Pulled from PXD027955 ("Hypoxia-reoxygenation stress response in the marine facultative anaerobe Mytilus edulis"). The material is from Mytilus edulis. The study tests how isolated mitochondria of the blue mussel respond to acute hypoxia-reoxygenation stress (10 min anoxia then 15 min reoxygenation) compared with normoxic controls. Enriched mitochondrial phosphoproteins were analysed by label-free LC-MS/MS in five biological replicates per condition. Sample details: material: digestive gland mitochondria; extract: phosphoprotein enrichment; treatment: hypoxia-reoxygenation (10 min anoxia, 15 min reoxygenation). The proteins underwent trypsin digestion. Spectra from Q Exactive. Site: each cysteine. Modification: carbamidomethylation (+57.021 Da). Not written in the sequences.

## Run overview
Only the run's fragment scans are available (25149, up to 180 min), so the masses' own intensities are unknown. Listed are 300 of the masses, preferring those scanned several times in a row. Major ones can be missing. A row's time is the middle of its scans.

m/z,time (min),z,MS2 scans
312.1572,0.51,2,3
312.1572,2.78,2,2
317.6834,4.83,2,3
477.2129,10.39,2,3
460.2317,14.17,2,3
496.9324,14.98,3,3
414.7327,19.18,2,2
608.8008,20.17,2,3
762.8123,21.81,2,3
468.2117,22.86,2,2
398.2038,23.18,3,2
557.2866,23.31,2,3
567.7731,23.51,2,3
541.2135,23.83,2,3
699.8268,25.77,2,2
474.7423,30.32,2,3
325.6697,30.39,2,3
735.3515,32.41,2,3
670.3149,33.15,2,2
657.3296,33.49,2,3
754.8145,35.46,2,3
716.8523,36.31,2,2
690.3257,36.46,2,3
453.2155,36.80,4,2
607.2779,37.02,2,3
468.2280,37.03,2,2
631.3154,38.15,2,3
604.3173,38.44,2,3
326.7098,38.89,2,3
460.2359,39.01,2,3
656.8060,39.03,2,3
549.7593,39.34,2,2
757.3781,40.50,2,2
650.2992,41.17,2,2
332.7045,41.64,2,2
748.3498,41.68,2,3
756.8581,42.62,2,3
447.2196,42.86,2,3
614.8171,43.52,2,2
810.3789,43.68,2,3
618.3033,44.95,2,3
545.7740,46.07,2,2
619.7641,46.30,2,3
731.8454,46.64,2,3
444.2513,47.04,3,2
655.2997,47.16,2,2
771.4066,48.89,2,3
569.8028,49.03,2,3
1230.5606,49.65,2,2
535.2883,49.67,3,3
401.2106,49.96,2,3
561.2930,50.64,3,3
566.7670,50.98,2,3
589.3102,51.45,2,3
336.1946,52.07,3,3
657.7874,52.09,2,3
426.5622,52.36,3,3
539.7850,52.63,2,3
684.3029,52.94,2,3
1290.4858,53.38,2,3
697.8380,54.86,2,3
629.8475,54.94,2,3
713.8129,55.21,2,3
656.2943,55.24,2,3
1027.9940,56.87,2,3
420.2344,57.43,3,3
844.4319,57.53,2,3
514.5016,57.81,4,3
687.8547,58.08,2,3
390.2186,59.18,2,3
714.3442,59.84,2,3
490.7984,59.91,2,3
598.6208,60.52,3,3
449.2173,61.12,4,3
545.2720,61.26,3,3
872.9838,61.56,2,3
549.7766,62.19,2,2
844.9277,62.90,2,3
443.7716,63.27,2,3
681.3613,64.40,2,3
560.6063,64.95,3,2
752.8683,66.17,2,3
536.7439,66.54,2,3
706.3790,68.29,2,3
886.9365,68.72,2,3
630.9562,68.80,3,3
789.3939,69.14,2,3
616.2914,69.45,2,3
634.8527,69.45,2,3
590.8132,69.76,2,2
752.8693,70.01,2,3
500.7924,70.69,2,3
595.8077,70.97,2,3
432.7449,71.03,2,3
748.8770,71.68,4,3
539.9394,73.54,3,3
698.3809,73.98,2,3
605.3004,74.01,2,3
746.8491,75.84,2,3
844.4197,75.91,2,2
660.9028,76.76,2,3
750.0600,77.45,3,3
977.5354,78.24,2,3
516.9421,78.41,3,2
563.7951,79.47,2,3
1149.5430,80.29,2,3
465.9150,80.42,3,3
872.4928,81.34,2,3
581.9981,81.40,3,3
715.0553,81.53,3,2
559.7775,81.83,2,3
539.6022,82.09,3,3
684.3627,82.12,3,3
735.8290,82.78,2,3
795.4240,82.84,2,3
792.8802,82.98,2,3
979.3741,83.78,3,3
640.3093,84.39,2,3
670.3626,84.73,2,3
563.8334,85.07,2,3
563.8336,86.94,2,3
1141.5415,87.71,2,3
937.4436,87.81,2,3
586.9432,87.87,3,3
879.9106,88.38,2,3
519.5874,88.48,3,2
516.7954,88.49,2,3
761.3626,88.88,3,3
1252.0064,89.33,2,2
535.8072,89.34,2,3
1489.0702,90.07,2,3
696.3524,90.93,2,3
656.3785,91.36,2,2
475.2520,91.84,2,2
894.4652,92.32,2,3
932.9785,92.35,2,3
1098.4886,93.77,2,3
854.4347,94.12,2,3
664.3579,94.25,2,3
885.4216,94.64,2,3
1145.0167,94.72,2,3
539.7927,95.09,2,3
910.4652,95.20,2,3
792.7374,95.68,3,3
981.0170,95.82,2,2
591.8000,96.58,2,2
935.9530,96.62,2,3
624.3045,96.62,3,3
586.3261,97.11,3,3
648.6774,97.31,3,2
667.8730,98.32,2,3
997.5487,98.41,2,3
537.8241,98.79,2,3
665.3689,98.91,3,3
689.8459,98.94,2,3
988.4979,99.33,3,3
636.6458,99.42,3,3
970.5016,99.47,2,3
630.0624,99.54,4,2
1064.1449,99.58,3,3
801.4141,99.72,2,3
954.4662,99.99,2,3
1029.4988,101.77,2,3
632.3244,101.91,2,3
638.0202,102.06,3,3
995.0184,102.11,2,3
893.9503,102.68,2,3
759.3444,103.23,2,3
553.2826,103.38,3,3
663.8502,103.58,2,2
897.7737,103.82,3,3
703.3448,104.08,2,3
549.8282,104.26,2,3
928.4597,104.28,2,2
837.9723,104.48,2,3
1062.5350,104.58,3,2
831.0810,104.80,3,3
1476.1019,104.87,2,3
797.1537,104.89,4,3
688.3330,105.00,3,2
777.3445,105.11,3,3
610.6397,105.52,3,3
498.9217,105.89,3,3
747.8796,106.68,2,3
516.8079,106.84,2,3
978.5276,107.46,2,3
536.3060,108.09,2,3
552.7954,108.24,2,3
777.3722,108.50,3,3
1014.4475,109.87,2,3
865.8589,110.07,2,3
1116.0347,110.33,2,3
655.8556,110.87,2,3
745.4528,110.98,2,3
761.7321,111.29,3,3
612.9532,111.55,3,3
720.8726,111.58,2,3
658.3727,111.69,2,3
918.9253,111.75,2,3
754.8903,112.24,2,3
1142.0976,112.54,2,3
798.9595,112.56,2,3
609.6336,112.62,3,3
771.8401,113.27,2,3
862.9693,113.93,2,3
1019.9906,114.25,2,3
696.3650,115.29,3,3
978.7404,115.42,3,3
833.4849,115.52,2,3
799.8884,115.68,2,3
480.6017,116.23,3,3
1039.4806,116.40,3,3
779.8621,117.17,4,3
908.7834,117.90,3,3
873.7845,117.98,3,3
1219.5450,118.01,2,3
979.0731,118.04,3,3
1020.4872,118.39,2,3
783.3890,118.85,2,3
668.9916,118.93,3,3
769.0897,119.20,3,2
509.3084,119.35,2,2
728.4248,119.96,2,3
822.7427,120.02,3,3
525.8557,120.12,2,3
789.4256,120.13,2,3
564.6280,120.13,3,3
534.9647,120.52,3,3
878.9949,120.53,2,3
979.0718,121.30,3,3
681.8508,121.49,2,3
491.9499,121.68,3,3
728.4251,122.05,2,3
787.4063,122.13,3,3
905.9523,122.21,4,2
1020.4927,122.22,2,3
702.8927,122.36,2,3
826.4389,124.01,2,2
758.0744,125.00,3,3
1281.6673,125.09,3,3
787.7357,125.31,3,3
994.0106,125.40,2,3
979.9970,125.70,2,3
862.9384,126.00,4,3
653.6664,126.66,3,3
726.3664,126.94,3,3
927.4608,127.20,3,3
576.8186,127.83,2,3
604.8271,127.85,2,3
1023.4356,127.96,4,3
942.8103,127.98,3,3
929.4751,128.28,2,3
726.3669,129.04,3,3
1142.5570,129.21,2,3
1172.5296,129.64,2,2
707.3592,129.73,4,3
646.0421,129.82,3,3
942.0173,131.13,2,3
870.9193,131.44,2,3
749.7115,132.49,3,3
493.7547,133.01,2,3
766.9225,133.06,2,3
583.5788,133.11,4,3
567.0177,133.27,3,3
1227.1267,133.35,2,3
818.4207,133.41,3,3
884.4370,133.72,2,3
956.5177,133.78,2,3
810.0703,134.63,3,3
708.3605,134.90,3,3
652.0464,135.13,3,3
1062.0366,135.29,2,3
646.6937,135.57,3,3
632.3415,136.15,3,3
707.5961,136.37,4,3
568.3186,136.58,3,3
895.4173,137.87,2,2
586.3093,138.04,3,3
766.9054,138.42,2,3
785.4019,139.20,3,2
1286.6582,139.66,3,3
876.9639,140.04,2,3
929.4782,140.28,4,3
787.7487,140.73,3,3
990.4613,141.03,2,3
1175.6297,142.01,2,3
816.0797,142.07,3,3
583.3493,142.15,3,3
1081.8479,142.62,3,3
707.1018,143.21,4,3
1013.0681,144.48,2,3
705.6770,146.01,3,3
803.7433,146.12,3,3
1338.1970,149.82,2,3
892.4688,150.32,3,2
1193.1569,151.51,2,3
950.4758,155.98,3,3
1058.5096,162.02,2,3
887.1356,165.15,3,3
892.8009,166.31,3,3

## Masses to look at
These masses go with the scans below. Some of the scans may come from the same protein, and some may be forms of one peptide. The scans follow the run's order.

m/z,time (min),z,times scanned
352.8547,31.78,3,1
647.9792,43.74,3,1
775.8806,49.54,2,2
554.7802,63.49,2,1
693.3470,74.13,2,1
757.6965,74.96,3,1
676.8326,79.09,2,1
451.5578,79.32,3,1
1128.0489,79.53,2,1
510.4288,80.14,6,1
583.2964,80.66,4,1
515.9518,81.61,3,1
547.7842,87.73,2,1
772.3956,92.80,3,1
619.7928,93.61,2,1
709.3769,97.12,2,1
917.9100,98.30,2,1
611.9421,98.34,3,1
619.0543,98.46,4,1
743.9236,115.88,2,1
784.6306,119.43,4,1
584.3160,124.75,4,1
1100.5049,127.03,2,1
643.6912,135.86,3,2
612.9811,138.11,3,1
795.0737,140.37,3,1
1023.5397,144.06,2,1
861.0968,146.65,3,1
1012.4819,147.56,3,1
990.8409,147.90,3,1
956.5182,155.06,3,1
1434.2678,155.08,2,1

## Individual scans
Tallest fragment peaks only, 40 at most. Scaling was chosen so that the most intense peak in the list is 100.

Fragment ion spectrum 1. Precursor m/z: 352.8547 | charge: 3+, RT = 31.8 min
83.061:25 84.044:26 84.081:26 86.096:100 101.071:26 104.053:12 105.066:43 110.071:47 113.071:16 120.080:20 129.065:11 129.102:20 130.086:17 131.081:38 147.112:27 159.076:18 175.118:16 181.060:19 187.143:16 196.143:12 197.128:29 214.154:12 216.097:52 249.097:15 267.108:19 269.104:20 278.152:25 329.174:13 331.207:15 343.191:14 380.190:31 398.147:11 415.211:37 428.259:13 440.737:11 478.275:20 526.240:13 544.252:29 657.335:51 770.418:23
Putative IDs:
  ASQILEHMK [99%]
Fragment matches: 86.096 is immonium L/I, 216.097 is internal SQ, 657.335 is y_5, 110.071 is immonium H, 131.081 is a_2, 415.211 is y_3, 380.190 is internal LEH, 544.252 is y_4, 147.112 is y_1, 84.044 is immonium E-H2O, 84.081 is immonium K-NH3, 101.071 is immonium Q, 278.152 is y_2, 770.418 is y_6, 269.104 is internal HM, 129.102 is y_1-H2O, 267.108 is internal EH, 159.076 is b_2, 130.086 is y_1-NH3, 249.097 is internal EH-H2O, 329.174 is y_5²⁺, 526.240 is y_4-H2O, 104.053 is immonium M, 440.737 is y_7-H2O²⁺, 398.147 is internal EHM

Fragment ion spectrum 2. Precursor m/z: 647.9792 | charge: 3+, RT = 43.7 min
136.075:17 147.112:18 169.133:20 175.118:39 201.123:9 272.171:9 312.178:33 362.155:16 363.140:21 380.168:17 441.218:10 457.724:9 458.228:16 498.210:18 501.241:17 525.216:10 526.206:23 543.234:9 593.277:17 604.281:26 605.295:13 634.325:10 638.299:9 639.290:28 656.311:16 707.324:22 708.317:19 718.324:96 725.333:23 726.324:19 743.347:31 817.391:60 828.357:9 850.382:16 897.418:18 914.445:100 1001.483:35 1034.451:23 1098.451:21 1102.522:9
Putative IDs:
  QNHYISPTSPVNYEHR [99%]
Fragment matches: 914.445 is y_7, 718.324 is y_5, 817.391 is y_6, 175.118 is y_1, 1001.483 is y_8, 312.178 is y_2, 743.347 is b_6, 639.290 is b_5-NH3, 604.281 is y_4, 725.333 is b_6-H2O, 526.206 is b_4-NH3, 363.140 is b_3-NH3, 726.324 is b_6-NH3, 897.418 is y_7-NH3, 136.075 is immonium Y, 501.241 is y_8²⁺, 380.168 is b_3, 362.155 is b_3-H2O, 656.311 is b_5, 525.216 is b_4-H2O, 441.218 is y_3, 638.299 is b_5-H2O, 543.234 is b_4, 457.724 is y_7²⁺, 1102.522 is y_9, 201.123 is internal IS

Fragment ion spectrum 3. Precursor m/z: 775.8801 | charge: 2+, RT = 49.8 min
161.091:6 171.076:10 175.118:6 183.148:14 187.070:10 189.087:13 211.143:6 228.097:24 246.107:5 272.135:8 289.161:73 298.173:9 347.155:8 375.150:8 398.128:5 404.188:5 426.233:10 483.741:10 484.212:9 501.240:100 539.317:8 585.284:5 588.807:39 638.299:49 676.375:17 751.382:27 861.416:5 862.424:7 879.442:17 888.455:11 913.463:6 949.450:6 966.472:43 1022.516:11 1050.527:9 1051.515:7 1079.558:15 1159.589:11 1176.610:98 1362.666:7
Putative IDs:
  STGEPLSQLHPDNR [99%]
Fragment matches: 501.240 is y_4, 1176.610 is y_10, 289.161 is y_2, 638.299 is y_5, 966.472 is y_8, 588.807 is y_10²⁺, 751.382 is y_6, 228.097 is b_3-H2O, 879.442 is y_7, 676.375 is internal PLSQLH, 1079.558 is y_9, 183.148 is internal PL-CO, 189.087 is b_2, 1159.589 is y_10-NH3, 171.076 is b_2-H2O, 426.233 is internal PLSQ, 187.070 is internal GE, 483.741 is y_8²⁺, 1050.527 is b_10, 484.212 is y_4-NH3, 298.173 is internal PLS, 539.317 is internal PLSQL, 272.135 is y_2-NH3, 375.150 is b_4, 347.155 is a_4, 1362.666 is y_12, 949.450 is y_8-NH3, 211.143 is internal PL, 913.463 is b_9, 161.091 is a_2, 175.118 is y_1, 246.107 is b_3, 404.188 is y_3, 585.284 is b_6

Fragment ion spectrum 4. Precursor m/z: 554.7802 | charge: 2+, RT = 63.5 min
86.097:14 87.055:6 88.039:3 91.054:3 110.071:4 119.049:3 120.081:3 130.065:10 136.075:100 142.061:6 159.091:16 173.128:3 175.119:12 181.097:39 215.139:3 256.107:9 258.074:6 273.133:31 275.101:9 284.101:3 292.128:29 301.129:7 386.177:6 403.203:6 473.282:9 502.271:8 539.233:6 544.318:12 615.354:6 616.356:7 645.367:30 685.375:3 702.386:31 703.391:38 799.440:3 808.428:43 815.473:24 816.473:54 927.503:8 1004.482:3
Putative IDs:
  NWYTAGQIR [99%]
Fragment matches: 136.075 is immonium Y, 808.428 is y_7, 273.133 is a_2, 645.367 is y_6, 159.091 is immonium W, 86.097 is immonium L/I, 175.119 is y_1, 544.318 is y_5, 473.282 is y_4, 301.129 is b_2, 87.055 is a_1, 284.101 is b_2-NH3

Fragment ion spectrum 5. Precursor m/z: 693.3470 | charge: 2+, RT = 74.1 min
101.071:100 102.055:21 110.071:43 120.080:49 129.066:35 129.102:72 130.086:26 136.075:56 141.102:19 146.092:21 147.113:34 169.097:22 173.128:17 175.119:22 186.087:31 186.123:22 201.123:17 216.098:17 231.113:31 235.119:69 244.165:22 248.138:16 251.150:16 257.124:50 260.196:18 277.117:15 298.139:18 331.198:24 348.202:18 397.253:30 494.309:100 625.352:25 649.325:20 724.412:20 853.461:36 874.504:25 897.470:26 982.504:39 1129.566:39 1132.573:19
Putative IDs:
  AGQFEEVMPHIK [99%]
Fragment matches: 494.309 is y_4, 101.071 is a_2, 129.102 is y_1-H2O, 235.119 is internal PH, 257.124 is b_3, 120.080 is immonium F, 110.071 is immonium H, 982.504 is y_8, 1129.566 is y_9, 853.461 is y_7, 129.066 is b_2, 147.113 is y_1, 186.087 is internal GQ, 397.253 is y_3, 130.086 is y_1-NH3, 625.352 is y_5, 102.055 is immonium E, 724.412 is y_6, 649.325 is y_11-NH3²⁺, 348.202 is internal PHI, 260.196 is y_2, 251.150 is internal HI, 277.117 is internal FE

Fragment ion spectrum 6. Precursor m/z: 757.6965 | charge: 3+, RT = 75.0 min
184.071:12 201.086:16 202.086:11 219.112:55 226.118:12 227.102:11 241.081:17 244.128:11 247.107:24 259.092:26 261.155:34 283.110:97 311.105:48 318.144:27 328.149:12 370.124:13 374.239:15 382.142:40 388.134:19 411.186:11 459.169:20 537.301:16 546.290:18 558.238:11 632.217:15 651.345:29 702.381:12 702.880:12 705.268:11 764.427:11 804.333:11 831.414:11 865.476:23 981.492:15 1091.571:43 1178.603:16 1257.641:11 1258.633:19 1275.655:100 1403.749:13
Putative IDs:
  M[Oxidation]YAEEEVKPSPETINYLNK [99%]
Fragment matches: 1275.655 is y_11, 283.110 is a_2, 311.105 is b_2, 1091.571 is y_9, 382.142 is b_3, 261.155 is y_2, 651.345 is y_5, 318.144 is b_3-CH4SO, 259.092 is internal EE, 247.107 is b_2-CH4SO, 865.476 is y_7, 459.169 is internal AEEE, 1258.633 is y_11-NH3, 388.134 is internal EEE, 546.290 is y_9²⁺, 241.081 is internal EE-H2O, 537.301 is y_4, 201.086 is internal AE, 1178.603 is y_10, 374.239 is y_3, 1403.749 is y_12, 370.124 is internal EEE-H2O, 702.880 is y_12²⁺ iso1, 702.381 is y_12²⁺, 328.149 is internal PET, 804.333 is b_7-CH4SO, 705.268 is b_6-CH4SO, 1257.641 is y_11-H2O, 227.102 is internal PE, 244.128 is y_2-NH3, 764.427 is y_6, 411.186 is internal PSPE

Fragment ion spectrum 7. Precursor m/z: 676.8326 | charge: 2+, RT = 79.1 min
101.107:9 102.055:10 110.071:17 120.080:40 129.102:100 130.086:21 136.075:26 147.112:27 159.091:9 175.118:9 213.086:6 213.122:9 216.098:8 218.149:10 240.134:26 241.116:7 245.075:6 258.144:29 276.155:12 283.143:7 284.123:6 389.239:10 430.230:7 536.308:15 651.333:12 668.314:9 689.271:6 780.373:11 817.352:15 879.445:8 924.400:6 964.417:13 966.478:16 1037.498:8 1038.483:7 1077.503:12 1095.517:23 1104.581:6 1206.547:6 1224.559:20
Putative IDs:
  KEESVEDFLEK [99%]
Fragment matches: 129.102 is y_1-H2O, 120.080 is immonium F, 258.144 is b_2, 147.112 is y_1, 240.134 is b_2-H2O, 1095.517 is y_9, 130.086 is y_1-NH3, 1224.559 is y_10, 966.478 is y_8, 817.352 is b_7, 536.308 is y_4, 964.417 is b_8, 1077.503 is b_9, 276.155 is y_2, 651.333 is y_5, 780.373 is y_6, 102.055 is immonium E, 389.239 is y_3, 668.314 is p-NH3²⁺, 101.107 is a_1, 879.445 is y_7, 241.116 is b_2-NH3, 245.075 is internal ED, 1206.547 is b_10

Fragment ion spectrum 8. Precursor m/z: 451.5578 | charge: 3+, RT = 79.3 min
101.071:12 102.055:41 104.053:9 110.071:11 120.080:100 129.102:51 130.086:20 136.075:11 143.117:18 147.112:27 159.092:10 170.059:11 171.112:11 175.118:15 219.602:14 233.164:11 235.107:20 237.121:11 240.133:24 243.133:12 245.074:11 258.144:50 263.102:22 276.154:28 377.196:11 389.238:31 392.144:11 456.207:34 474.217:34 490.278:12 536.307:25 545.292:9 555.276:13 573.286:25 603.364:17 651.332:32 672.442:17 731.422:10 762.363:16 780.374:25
Same neutral mass as scan 7, at another charge and at about the same time. Recurring here: scan 7's b_2, y_1, y_2, y_3, y_4, y_5 and y_6.
Putative IDs:
  KEESVEDFLEK [99%]
Fragment matches: 120.080 is immonium F, 129.102 is y_1-H2O, 258.144 is b_2, 102.055 is immonium E, 456.207 is b_4-H2O, 474.217 is b_4, 651.332 is y_5, 389.238 is y_3, 276.154 is y_2, 147.112 is y_1, 780.374 is y_6, 573.286 is b_5, 536.307 is y_4, 240.133 is b_2-H2O, 263.102 is internal DF, 235.107 is internal DF-CO, 130.086 is y_1-NH3, 762.363 is y_6-H2O, 555.276 is b_5-H2O, 243.133 is internal LE, 245.074 is internal ED, 392.144 is internal EDF, 545.292 is a_5

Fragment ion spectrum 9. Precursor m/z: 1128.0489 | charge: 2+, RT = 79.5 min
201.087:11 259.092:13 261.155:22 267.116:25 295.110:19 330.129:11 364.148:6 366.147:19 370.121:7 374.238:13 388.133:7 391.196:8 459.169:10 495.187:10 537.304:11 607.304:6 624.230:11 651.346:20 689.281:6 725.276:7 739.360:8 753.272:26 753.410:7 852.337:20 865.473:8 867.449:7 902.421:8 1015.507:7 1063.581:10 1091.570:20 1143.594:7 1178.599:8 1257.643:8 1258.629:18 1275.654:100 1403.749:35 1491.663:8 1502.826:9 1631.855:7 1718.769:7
Against scan 6, this peptide measures about 15.98 Da lighter. Recurring here: that scan's y_3, y_4, y_5, y_7, y_9, y_10, y_11 and y_12.
Putative IDs:
  MYAEEEVKPSPETINYLNK [99%]
Fragment matches: 1275.654 is y_11, 1403.749 is y_12, 753.272 is b_6, 267.116 is a_2, 261.155 is y_2, 651.346 is y_5, 852.337 is b_7, 1091.570 is y_9, 366.147 is b_3, 295.110 is b_2, 1258.629 is y_11-NH3, 259.092 is internal EE, 374.238 is y_3, 330.129 is internal AEE, 624.230 is b_5, 537.304 is y_4, 201.087 is internal AE, 495.187 is b_4, 459.169 is internal AEEE, 1502.826 is y_13, 865.473 is y_7, 1178.599 is y_10, 1257.643 is y_11-H2O, 1491.663 is b_13, 391.196 is internal INY, 370.121 is internal EEE-H2O, 1631.855 is y_14, 388.133 is internal EEE, 725.276 is a_6, 1718.769 is b_15, 364.148 is internal YAE

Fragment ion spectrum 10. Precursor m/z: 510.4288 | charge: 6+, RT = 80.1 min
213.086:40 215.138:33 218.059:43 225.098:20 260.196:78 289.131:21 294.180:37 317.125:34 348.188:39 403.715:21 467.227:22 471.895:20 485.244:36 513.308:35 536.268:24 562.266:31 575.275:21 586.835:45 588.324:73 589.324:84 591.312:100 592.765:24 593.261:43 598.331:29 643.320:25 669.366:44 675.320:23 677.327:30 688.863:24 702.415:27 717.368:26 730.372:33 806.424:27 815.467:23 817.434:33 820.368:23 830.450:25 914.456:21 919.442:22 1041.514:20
Putative IDs:
  ENAHKPNDYVYLVHSIELQHALHNSK selected as M+1 [85%]
Fragment matches: 669.366 is y_6, 348.188 is y_3, 485.244 is y_4, 562.266 is b_5-H2O, 677.327 is b_6, 598.331 is y_5, 806.424 is y_7, 688.863 is y_12²⁺, 467.227 is y_4-H2O, 403.715 is y_7²⁺

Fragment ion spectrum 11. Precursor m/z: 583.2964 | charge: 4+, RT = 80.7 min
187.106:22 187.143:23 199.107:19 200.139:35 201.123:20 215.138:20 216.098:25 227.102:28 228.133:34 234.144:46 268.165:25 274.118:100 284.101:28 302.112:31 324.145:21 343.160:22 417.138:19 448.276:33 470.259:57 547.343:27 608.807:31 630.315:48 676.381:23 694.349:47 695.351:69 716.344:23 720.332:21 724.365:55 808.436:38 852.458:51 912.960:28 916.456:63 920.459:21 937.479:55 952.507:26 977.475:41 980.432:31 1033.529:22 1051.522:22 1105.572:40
Putative IDs:
  LTNLDLTQHWKPVM[Oxidation]EVM[Oxidation]SR [60%]
Fragment matches: 916.456 is y_8-CH4SO, 630.315 is y_15³⁺, 952.507 is b_16-H2O²⁺, 187.143 is a_2, 716.344 is y_11²⁺, 720.332 is y_6-CH4SO, 215.138 is b_2

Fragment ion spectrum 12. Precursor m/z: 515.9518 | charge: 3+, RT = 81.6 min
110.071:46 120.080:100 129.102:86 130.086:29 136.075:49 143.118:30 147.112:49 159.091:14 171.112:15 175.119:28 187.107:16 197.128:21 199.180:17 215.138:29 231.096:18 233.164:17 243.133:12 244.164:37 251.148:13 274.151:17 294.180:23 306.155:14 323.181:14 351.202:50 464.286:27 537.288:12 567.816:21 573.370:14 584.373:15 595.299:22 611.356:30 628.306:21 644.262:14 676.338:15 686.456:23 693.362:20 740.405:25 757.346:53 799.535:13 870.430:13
Putative IDs:
  KGHLQELEFIGFK [99%]
Fragment matches: 120.080 is immonium F, 129.102 is y_1-H2O, 351.202 is y_3, 147.112 is y_1, 110.071 is immonium H, 143.118 is internal IG-CO, 611.356 is y_5, 130.086 is y_1-NH3, 215.138 is internal EL-CO, 464.286 is y_4, 294.180 is y_2, 693.362 is b_6, 274.151 is b_5-NH3²⁺, 676.338 is b_6-NH3, 171.112 is internal IG, 323.181 is b_3, 306.155 is b_3-NH3, 251.148 is internal HL, 243.133 is internal EL

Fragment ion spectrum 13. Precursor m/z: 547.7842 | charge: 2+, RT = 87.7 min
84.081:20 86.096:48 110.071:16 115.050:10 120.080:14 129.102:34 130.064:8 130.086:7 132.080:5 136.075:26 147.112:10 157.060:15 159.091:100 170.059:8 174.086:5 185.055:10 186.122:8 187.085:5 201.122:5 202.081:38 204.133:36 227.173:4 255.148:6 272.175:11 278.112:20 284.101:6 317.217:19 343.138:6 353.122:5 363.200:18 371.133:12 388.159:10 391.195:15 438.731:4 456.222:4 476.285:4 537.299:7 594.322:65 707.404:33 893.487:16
Putative IDs:
  SNWLGGYIGK [99%]
Fragment matches: 159.091 is immonium W, 594.322 is y_6, 86.096 is immonium L/I, 202.081 is b_2, 204.133 is y_2, 129.102 is y_1-H2O, 707.404 is y_7, 136.075 is immonium Y, 84.081 is immonium K-NH3, 278.112 is internal GGY, 317.217 is y_3, 893.487 is y_8, 391.195 is internal LGGY, 371.133 is b_3-NH3, 388.159 is b_3, 115.050 is internal GG, 185.055 is b_2-NH3, 147.112 is y_1, 186.122 is y_2-H2O, 130.086 is y_1-NH3, 537.299 is y_5, 174.086 is a_2, 438.731 is y_8-NH3²⁺

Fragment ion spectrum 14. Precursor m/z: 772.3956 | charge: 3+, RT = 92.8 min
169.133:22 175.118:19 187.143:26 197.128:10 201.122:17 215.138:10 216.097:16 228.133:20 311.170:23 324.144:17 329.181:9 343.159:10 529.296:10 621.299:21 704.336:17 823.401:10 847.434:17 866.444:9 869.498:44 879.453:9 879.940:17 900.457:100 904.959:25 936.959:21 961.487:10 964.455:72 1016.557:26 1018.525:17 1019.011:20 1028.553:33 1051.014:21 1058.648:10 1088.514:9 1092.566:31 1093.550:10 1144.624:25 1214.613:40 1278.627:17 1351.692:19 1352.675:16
Putative IDs:
  LTNLDLTQHWKPVM[Oxidation]EVMSR selected as M+1 [98%]
Fragment matches: 900.457 is y_8-CH4SO, 964.455 is y_8, 1028.553 is y_9-CH4SO, 187.143 is a_2, 904.959 is y_15-CH4SO²⁺, 311.170 is b_3-H2O, 621.299 is y_5, 936.959 is y_15²⁺, 175.118 is y_1, 1351.692 is y_11-CH4SO, 847.434 is b_14²⁺, 1278.627 is y_10, 1018.525 is b_9-H2O, 704.336 is y_6-CH4SO, 215.138 is b_2, 197.128 is b_2-H2O, 343.159 is internal NLD, 961.487 is b_16²⁺, 329.181 is b_3

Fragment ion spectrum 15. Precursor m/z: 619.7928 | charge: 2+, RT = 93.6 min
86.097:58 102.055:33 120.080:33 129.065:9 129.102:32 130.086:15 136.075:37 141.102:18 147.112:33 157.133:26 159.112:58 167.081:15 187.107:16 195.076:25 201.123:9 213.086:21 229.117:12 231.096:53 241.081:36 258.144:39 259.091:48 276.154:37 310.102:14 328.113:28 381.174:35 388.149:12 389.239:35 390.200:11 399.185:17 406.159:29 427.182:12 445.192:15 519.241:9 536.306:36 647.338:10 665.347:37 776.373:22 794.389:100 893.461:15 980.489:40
Putative IDs: unknown

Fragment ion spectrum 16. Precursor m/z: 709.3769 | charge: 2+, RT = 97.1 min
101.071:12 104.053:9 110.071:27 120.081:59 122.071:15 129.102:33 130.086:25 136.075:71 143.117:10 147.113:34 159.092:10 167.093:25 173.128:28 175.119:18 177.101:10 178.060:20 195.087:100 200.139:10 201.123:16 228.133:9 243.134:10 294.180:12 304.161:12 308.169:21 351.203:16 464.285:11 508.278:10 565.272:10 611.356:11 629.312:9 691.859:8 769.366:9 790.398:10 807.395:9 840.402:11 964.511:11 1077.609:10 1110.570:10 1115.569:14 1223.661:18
Against scan 12, this peptide measures about 128.09 Da lighter. The peaks in common include scan 12's y_1, y_2, y_3, y_4 and y_5. Moved by the same mass: that scan's b_3 to 195.087 (b_2 here), b_6 to 565.272 (b_5 here).
Putative IDs:
  GHLQELEFIGFK [99%]
Fragment matches: 195.087 is b_2, 120.081 is immonium F, 147.113 is y_1, 129.102 is y_1-H2O, 110.071 is immonium H, 130.086 is y_1-NH3, 167.093 is a_2, 308.169 is b_3, 1223.661 is y_10, 351.203 is y_3, 294.180 is y_2, 101.071 is immonium Q, 611.356 is y_5, 464.285 is y_4, 964.511 is y_8-H2O, 1110.570 is y_9, 243.134 is internal EL, 565.272 is b_5, 807.395 is b_7

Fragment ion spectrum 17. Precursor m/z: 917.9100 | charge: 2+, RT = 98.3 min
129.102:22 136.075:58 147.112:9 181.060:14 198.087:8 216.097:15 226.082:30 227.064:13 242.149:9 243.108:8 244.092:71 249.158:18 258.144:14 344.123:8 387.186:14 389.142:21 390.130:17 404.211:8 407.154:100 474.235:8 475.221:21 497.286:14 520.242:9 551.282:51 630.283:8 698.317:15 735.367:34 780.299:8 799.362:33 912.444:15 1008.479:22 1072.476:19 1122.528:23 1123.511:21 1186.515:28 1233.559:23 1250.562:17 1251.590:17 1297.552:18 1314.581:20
Putative IDs:
  QDYIQNCITM[Oxidation]FQEK selected as M+1 [99%]
Fragment matches: 407.154 is b_3, 244.092 is b_2, 136.075 is immonium Y, 551.282 is y_4, 735.367 is y_6-CH4SO, 799.362 is y_6, 226.082 is b_2-H2O, 1186.515 is y_9, 1122.528 is y_9-CH4SO, 129.102 is y_1-H2O, 1008.479 is y_8-CH4SO, 389.142 is b_3-H2O, 1314.581 is y_10, 1072.476 is y_8, 1297.552 is y_10-NH3, 390.130 is b_3-NH3, 912.444 is y_7, 216.097 is a_2, 698.317 is y_5, 258.144 is y_2-H2O, 387.186 is y_3-NH3, 227.064 is b_2-NH3, 147.112 is y_1, 242.149 is internal IQ, 520.242 is b_4, 243.108 is internal QN, 404.211 is y_3, 630.283 is b_5-H2O

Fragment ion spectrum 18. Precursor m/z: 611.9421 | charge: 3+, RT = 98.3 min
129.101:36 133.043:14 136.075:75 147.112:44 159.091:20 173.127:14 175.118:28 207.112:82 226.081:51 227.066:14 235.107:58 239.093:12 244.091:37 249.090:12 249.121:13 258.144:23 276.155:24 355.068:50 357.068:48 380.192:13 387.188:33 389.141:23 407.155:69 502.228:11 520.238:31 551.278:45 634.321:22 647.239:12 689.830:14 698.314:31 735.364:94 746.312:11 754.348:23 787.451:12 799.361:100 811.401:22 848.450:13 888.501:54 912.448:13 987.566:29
Putative IDs:
  QDYIQNCITM[Oxidation]FQEK [99%]
Fragment matches: 799.361 is y_6, 735.364 is y_6-CH4SO, 136.075 is immonium Y, 407.155 is b_3, 226.081 is b_2-H2O, 551.278 is y_4, 147.112 is y_1, 244.091 is b_2, 129.101 is y_1-H2O, 387.188 is y_3-NH3, 520.238 is b_4, 698.314 is y_5, 276.155 is y_2, 389.141 is b_3-H2O, 258.144 is y_2-H2O, 634.321 is y_5-CH4SO, 133.043 is immonium C(cam), 227.066 is b_2-NH3, 912.448 is y_7, 848.450 is y_7-CH4SO, 249.090 is internal TM[Oxidation], 502.228 is b_4-H2O

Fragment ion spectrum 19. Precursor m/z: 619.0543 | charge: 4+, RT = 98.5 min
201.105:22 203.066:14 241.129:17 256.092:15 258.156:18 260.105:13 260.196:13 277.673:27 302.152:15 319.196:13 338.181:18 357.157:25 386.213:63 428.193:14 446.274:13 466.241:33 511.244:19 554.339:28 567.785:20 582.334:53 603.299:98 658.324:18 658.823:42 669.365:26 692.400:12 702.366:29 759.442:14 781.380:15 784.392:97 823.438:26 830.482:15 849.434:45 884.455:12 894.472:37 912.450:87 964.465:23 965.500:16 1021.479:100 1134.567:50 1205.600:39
Putative IDs:
  TRQPVSDQPMQALGDFVHQYR [99%]
Fragment matches: 1021.479 is y_8, 603.299 is y_4, 784.392 is b_7, 912.450 is b_8, 386.213 is b_3, 582.334 is b_5, 1134.567 is y_9, 849.434 is y_6, 658.823 is y_11-NH3²⁺, 1205.600 is y_10, 466.241 is y_3, 702.366 is y_5, 554.339 is a_5, 669.365 is b_6, 357.157 is internal QPM, 964.465 is y_7, 567.785 is y_9²⁺, 511.244 is y_8²⁺, 338.181 is y_2, 258.156 is b_2, 658.324 is y_11-H2O²⁺, 241.129 is b_2-NH3, 781.380 is y_13²⁺, 302.152 is y_4²⁺, 428.193 is internal PMQA, 203.066 is internal SD, 260.105 is internal MQ, 884.455 is a_8
Likely also present: DASAAMM[Oxidation]LLTAK, 2+, precursor 619.81. Ions: 319.196 is y_3, 692.400 is y_6, 823.438 is y_7, 894.472 is y_8

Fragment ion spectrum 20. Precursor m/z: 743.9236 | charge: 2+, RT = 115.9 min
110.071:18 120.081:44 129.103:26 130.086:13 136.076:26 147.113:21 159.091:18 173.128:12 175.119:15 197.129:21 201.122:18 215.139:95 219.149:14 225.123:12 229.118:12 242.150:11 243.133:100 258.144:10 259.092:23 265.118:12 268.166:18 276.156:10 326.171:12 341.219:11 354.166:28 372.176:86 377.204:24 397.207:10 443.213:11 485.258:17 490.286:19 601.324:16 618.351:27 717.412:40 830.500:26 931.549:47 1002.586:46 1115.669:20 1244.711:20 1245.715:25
Putative IDs:
  IEELATLVQLTEK [99%]
Fragment matches: 243.133 is b_2, 215.139 is a_2, 372.176 is b_3, 931.549 is y_8, 1002.586 is y_9, 717.412 is y_6, 354.166 is b_3-H2O, 618.351 is y_5, 129.103 is y_1-H2O, 830.500 is y_7, 1245.715 is y_11 iso1, 377.204 is y_3, 259.092 is internal EE, 147.113 is y_1, 1115.669 is y_10, 1244.711 is y_11, 490.286 is y_4, 485.258 is b_4, 601.324 is y_5-NH3, 130.086 is y_1-NH3, 225.123 is b_2-H2O, 341.219 is internal LVQ, 242.150 is internal QL, 443.213 is internal EELA, 258.144 is y_2-H2O, 276.156 is y_2

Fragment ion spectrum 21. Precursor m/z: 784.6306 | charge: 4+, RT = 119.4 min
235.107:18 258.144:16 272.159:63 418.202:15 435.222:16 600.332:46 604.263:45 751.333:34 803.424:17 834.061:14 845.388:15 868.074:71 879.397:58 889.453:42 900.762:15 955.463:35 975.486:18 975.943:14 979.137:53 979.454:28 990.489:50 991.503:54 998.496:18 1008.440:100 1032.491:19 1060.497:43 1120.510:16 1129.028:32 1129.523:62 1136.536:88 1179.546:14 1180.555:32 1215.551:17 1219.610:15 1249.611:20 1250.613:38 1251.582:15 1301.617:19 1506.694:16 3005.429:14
Putative IDs:
  SLAYVTAATHGLNEEAEQLKEQFGENER selected as M+1 [90%]
  SLAYVTAATHGLN[Deamidated]EEAEQLKEQFGENER [5%]
Deamidation and a 13C precursor both add about 1 Da.
Fragment matches, taking the likeliest candidate: 1008.440 is y_8, 1136.536 is y_9, 272.159 is b_3, 1129.523 is y_19²⁺ iso1, 879.397 is y_7, 604.263 is y_5, 1060.497 is y_18²⁺, 1250.613 is y_10 iso1, 751.333 is y_6, 1129.028 is y_19²⁺, 1249.611 is y_10, 235.107 is internal AY, 1120.510 is y_19-NH3²⁺, 435.222 is b_4, 1506.694 is y_12, 258.144 is internal KE, 900.762 is y_24³⁺, 418.202 is y_3, 845.388 is y_14-NH3²⁺, 834.061 is y_22³⁺, 1179.546 is y_20²⁺

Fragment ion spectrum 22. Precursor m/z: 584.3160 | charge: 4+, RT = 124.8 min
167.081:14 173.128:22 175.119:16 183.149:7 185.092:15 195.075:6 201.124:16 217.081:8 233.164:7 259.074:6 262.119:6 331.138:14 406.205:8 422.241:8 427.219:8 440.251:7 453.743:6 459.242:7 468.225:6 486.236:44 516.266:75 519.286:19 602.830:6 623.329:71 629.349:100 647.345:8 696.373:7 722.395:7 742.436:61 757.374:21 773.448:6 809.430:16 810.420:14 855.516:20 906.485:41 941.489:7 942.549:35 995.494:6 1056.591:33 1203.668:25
Putative IDs:
  EM[Oxidation]KVPLTDTVFNSLIIGHFR selected as M+1 [99%]
Fragment matches: 629.349 is y_5, 516.266 is y_4, 742.436 is y_6, 486.236 is b_4-H2O, 906.485 is y_16-H2O²⁺, 942.549 is y_8, 1056.591 is y_9, 1203.668 is y_10, 173.128 is internal TV-CO, 855.516 is y_7, 175.119 is y_1, 201.124 is internal TV, 810.420 is y_14²⁺, 217.081 is internal TD, 427.219 is internal PLTD, 696.373 is b_6-H2O, 440.251 is b_4-CH4SO, 459.242 is y_3, 259.074 is b_2-H2O, 262.119 is internal FN

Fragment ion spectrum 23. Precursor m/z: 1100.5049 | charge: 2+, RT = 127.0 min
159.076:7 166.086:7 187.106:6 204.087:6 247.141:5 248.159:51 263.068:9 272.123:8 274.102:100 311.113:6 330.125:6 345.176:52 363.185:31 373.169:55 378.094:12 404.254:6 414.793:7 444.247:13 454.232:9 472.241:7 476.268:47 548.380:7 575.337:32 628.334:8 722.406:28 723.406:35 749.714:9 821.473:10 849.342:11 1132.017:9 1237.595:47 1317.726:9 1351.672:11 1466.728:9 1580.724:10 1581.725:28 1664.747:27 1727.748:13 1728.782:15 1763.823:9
Putative IDs: no peptide assigned

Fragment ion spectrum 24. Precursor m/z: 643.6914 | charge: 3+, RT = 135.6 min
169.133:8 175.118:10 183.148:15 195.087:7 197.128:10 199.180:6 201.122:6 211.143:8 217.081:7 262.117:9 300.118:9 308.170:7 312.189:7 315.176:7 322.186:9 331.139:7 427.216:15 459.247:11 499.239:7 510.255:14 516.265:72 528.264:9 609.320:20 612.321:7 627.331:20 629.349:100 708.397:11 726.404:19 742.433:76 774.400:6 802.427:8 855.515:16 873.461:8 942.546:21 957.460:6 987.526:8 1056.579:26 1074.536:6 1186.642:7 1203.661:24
Putative IDs:
  VPLTDTVFNSLIIGHFR [98%]
Fragment matches: 629.349 is y_5, 742.433 is y_6, 516.265 is y_4, 1056.579 is y_9, 1203.661 is y_10, 942.546 is y_8, 609.320 is b_6-H2O, 627.331 is b_6, 726.404 is b_7, 855.515 is y_7, 183.148 is internal PL-CO, 427.216 is internal PLTD, 459.247 is y_3, 708.397 is b_7-H2O, 175.118 is y_1, 197.128 is b_2, 262.117 is internal FN, 322.186 is y_2, 528.264 is internal PLTDT, 169.133 is a_2, 211.143 is internal PL, 873.461 is b_8, 612.321 is y_5-NH3, 1186.642 is y_10-NH3, 308.170 is internal IGH, 499.239 is y_4-NH3, 312.189 is internal PLT, 315.176 is y_5²⁺, 195.087 is internal GH, 217.081 is internal TD, 201.122 is internal TV, 1074.536 is b_10

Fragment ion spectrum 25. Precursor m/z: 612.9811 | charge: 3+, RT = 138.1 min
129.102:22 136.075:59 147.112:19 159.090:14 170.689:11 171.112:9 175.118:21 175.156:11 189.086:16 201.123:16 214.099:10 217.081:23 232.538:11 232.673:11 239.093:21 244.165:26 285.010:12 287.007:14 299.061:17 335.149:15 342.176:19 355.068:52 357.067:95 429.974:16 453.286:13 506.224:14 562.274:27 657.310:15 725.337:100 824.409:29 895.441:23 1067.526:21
Putative IDs:
  SEVNNLIATAVYNLCR [99%]
Fragment matches: 725.337 is y_5, 136.075 is immonium Y, 824.409 is y_6, 562.274 is y_4, 895.441 is y_7, 217.081 is b_2, 1067.526 is y_9, 175.118 is y_1, 342.176 is internal NNL, 189.086 is a_2, 335.149 is y_2, 171.112 is internal AV

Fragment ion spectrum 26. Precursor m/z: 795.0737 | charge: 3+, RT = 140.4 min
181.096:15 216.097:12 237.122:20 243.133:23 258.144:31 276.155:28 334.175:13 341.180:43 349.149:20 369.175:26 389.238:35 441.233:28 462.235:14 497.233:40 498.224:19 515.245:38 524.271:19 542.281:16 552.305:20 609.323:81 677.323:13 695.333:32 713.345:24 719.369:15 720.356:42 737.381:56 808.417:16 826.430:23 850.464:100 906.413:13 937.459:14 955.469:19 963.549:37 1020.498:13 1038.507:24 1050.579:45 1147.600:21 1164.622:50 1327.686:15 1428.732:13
Putative IDs:
  QSGLEPTLETYNSLLQGYIEK [99%]
Fragment matches: 850.464 is y_7, 609.323 is y_5, 737.381 is y_6, 1164.622 is y_10, 1050.579 is y_9, 720.356 is y_6-NH3, 497.233 is b_5-H2O, 515.245 is b_5, 963.549 is y_8, 389.238 is y_3, 695.333 is b_7-H2O, 258.144 is y_2-H2O, 276.155 is y_2, 441.233 is internal LEPT, 369.175 is b_4-NH3, 1038.507 is b_10-H2O, 713.345 is b_7, 826.430 is b_8, 243.133 is internal LE, 1147.600 is y_10-NH3, 349.149 is internal QGY, 552.305 is y_4, 955.469 is b_9, 808.417 is b_8-H2O, 542.281 is internal PTLET, 719.369 is y_6-H2O, 1327.686 is y_11, 937.459 is b_9-H2O, 462.235 is internal LQGY, 1428.732 is y_12, 334.175 is internal GYI, 216.097 is b_2

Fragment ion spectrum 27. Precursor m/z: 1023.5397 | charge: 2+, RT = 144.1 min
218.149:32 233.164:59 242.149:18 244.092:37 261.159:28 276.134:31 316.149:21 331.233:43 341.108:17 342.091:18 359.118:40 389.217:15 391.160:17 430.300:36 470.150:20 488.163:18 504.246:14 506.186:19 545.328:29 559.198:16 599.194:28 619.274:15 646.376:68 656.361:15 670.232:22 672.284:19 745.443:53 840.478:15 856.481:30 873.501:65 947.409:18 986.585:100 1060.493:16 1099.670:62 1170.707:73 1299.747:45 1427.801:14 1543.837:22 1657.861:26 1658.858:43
Putative IDs:
  LFQDDQEALLQVTDVLAK [99%]
Fragment matches: 986.585 is y_9, 1170.707 is y_11, 646.376 is y_6, 873.501 is y_8, 1099.670 is y_10, 233.164 is a_2, 745.443 is y_7, 1299.747 is y_12, 331.233 is y_3, 1658.858 is y_15 iso1, 359.118 is internal QDD, 244.092 is internal QD, 430.300 is y_4, 218.149 is y_2, 276.134 is internal FQ, 856.481 is y_8-NH3, 545.328 is y_5, 261.159 is b_2, 1657.861 is y_15, 316.149 is internal VTD, 506.186 is internal FQDD, 242.149 is internal LQ, 947.409 is b_8, 488.163 is internal DDQE, 391.160 is internal FQD, 1060.493 is b_9, 619.274 is b_5, 389.217 is b_3, 504.246 is b_4, 1427.801 is y_13

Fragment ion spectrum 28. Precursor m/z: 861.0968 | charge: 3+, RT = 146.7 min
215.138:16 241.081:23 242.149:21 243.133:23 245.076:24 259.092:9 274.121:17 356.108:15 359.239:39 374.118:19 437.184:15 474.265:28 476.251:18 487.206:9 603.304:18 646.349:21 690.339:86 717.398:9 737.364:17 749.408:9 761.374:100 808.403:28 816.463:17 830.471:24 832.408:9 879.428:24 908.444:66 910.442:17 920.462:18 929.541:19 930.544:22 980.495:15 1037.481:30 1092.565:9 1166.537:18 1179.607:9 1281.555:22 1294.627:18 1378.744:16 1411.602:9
Putative IDs:
  IAGLQYLAVLEEDEEFASEDAIR [99%]
Fragment matches: 761.374 is y_7, 690.339 is y_6, 908.444 is y_8, 359.239 is y_3, 1037.481 is y_9, 474.265 is y_4, 245.076 is internal ED, 830.471 is b_8, 243.133 is internal LE, 241.081 is internal EE-H2O, 1281.555 is y_11, 930.544 is b_9 iso1, 646.349 is b_6, 242.149 is b_3, 374.118 is internal EED, 929.541 is b_9, 1166.537 is y_10, 603.304 is y_5, 476.251 is internal QYLA, 215.138 is internal LE-CO, 356.108 is internal EED-H2O, 259.092 is internal EE

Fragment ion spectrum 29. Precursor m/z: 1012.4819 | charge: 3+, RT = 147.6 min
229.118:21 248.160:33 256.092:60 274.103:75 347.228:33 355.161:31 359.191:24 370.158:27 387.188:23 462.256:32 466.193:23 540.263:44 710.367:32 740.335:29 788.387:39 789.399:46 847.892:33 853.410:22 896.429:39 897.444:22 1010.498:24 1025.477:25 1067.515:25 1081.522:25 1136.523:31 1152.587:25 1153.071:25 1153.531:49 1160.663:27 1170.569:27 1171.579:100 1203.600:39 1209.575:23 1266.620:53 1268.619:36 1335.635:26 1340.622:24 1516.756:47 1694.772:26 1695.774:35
Putative IDs:
  ASDLN[Deamidated]ETGIDLELM[Oxidation]HLIQEGETFDVTK [75%]
  ASDLNETGIDLELM[Oxidation]HLIQEGETFDVTK selected as M+1 [15%]
Deamidation and a 13C precursor both add about 1 Da.
Fragment matches, taking the likeliest candidate: 274.103 is b_3, 256.092 is b_3-H2O, 1266.620 is y_11, 1153.531 is y_10, 1516.756 is y_13, 896.429 is y_8, 248.160 is y_2, 347.228 is y_3, 462.256 is y_4, 710.367 is y_6, 1136.523 is y_10-NH3, 1067.515 is y_18²⁺, 1025.477 is y_9, 1152.587 is y_20²⁺, 359.191 is a_4, 387.188 is b_4, 229.118 is internal DL

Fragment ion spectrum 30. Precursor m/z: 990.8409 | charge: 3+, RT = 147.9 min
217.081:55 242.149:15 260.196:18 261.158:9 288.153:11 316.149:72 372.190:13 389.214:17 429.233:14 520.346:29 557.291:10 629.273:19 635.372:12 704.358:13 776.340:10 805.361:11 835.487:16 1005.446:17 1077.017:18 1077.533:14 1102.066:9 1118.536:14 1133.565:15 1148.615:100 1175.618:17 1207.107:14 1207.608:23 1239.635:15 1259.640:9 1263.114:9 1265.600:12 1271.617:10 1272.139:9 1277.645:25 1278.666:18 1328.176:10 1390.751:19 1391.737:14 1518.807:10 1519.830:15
Putative IDs:
  TDVLQFLAESM[Oxidation]AEKLEPSESIDFLLK selected as M+1 [99%]
Fragment matches: 1148.615 is y_10, 316.149 is b_3, 217.081 is b_2, 520.346 is y_4, 1277.645 is y_11, 1207.608 is y_21²⁺ iso1, 629.273 is internal PSESID, 1390.751 is y_12, 260.196 is y_2, 389.214 is internal LQF, 835.487 is y_7, 242.149 is internal LQ, 1133.565 is y_20²⁺, 429.233 is b_4, 1207.107 is y_21²⁺, 704.358 is b_6, 635.372 is y_5, 288.153 is a_3, 557.291 is b_5, 261.158 is internal FL, 1259.640 is y_11-H2O

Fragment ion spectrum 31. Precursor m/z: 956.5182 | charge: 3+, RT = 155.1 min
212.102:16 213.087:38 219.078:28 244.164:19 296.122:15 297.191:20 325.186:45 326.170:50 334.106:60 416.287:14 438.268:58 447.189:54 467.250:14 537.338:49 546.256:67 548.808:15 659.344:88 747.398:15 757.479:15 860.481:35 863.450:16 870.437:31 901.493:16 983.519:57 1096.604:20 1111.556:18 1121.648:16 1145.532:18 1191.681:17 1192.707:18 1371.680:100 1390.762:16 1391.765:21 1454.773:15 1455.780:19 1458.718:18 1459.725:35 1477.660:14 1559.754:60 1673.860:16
Putative IDs:
  M[Oxidation]ADLVIPGGILVITSPYTFLEEFTPK [90%]
Fragment matches: 1371.680 is y_11, 659.344 is b_6, 546.256 is b_5, 1559.754 is y_13, 334.106 is b_3, 438.268 is internal PGGIL, 983.519 is b_10, 447.189 is b_4, 537.338 is internal PGGILV, 325.186 is internal IPGG, 870.437 is b_9, 219.078 is b_2, 1096.604 is b_11, 244.164 is y_2, 1458.718 is y_12, 1111.556 is y_9, 212.102 is internal PGG, 863.450 is y_7

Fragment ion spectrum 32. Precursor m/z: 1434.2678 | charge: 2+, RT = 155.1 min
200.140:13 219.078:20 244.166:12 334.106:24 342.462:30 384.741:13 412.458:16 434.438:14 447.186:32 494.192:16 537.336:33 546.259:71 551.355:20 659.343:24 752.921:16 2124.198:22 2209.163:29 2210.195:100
Same neutral mass as scan 31, in a different charge state and at about the same time. The peaks in common include scan 31's b_2, b_3, b_4, b_5, b_6 and y_2.
Putative IDs:
  M[Oxidation]ADLVIPGGILVITSPYTFLEEFTPK [60%]
Fragment matches: 546.259 is b_5, 537.336 is internal PGGILV, 447.186 is b_4, 2209.163 is y_20, 334.106 is b_3, 659.343 is b_6, 219.078 is b_2, 244.166 is y_2

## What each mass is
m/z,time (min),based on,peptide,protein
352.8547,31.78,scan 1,ASQILEHMK,LRPPRC (A0A8S3TNW7)
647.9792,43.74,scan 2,QNHYISPTSPVNYEHR,Uncharacterized protein (A0A8S3TU63)
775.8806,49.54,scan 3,STGEPLSQLHPDNR,LRPPRC (A0A8S3TNW7)
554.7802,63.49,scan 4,NWYTAGQIR,Uncharacterized protein (A0A8S3TU63)
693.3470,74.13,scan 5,AGQFEEVMPHIK,LRPPRC (A0A8S3TNW7)
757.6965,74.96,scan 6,M[Oxidation]YAEEEVKPSPETINYLNK,LRPPRC (A0A8S3TNW7)
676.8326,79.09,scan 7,KEESVEDFLEK,a variant or close relative of LRPPRC (A0A8S3TNW7)
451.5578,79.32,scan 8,KEESVEDFLEK,a variant or close relative of LRPPRC (A0A8S3TNW7)
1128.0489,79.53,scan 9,MYAEEEVKPSPETINYLNK,LRPPRC (A0A8S3TNW7)
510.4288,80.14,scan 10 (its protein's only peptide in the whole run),ENAHKPNDYVYLVHSIELQHALHNSK selected as M+1,UspA domain-containing protein (A0A8S3R098) (rests on one peptide)
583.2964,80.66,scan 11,LTNLDLTQHWKPVM[Oxidation]EVM[Oxidation]SR (uncertain),"LRPPRC (A0A8S3TNW7), if the peptide is right"
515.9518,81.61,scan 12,KGHLQELEFIGFK,Uncharacterized protein (A0A8S3TU63)
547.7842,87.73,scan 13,SNWLGGYIGK,"Potassium channel subfamily K member 9,Potassium channel subfamily K member 10,Potassium channel subfamily K member 16 (A0A8S3RDV3)"
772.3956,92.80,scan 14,LTNLDLTQHWKPVM[Oxidation]EVMSR selected as M+1,LRPPRC (A0A8S3TNW7)
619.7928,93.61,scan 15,no label,-
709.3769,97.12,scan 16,GHLQELEFIGFK,Uncharacterized protein (A0A8S3TU63)
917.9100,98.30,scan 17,QDYIQNCITM[Oxidation]FQEK selected as M+1,LRPPRC (A0A8S3TNW7)
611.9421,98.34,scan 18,QDYIQNCITM[Oxidation]FQEK,LRPPRC (A0A8S3TNW7)
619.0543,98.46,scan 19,TRQPVSDQPMQALGDFVHQYR,LRPPRC (A0A8S3TNW7)
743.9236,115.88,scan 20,IEELATLVQLTEK,LRPPRC (A0A8S3TNW7)
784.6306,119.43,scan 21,SLAYVTAATHGLNEEAEQLKEQFGENER selected as M+1,Coatomer subunit alpha (A0A8S3T263)
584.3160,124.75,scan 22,EM[Oxidation]KVPLTDTVFNSLIIGHFR selected as M+1,LRPPRC (A0A8S3TNW7)
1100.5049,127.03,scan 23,no label,-
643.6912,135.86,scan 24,VPLTDTVFNSLIIGHFR,LRPPRC (A0A8S3TNW7)
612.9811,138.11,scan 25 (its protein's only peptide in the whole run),SEVNNLIATAVYNLCR,DESI1 (A0A8S3TJ73) (rests on one peptide)
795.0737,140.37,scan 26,QSGLEPTLETYNSLLQGYIEK,LRPPRC (A0A8S3TNW7)
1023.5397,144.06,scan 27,LFQDDQEALLQVTDVLAK,LRPPRC (A0A8S3TNW7)
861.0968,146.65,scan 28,IAGLQYLAVLEEDEEFASEDAIR,Uncharacterized protein (A0A8S3TU63)
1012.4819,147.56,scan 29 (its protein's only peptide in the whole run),ASDLN[Deamidated]ETGIDLELM[Oxidation]HLIQEGETFDVTK (uncertain),XRCC6 (A0A8S3TRY4) (rests on one peptide)
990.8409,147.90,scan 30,TDVLQFLAESM[Oxidation]AEKLEPSESIDFLLK selected as M+1,LRPPRC (A0A8S3TNW7)
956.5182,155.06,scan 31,M[Oxidation]ADLVIPGGILVITSPYTFLEEFTPK,"Potassium channel subfamily K member 9,Potassium channel subfamily K member 10,Potassium channel subfamily K member 16 (A0A8S3RDV3)"
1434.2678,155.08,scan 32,M[Oxidation]ADLVIPGGILVITSPYTFLEEFTPK (uncertain),"Potassium channel subfamily K member 9,Potassium channel subfamily K member 10,Potassium channel subfamily K member 16 (A0A8S3RDV3), if the peptide is right"

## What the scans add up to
- Scans 1, 3, 5, 6, 7, 8, 9, 14, 17, 18, 19, 20, 22, 24, 26, 27 and 30: 14 peptides of LRPPRC (MEDL_48051, A0A8S3TNW7) or of its close relatives. Scan 11 may belong here too.
- Scans 2, 4, 12, 16 and 28: 5 peptides of Uncharacterized protein (MEDL_47423, A0A8S3TU63). These scans cover residues 115-137, 242-263 and 319-334 of its 459 residues.
- Scans 13 and 31: 2 peptides of Potassium channel subfamily K member 9,Potassium channel subfamily K member 10,Potassium channel subfamily K member 16 (MEDL_19329, A0A8S3RDV3). These scans cover residues 210-245 of its 568 residues. Scan 32 may belong here too.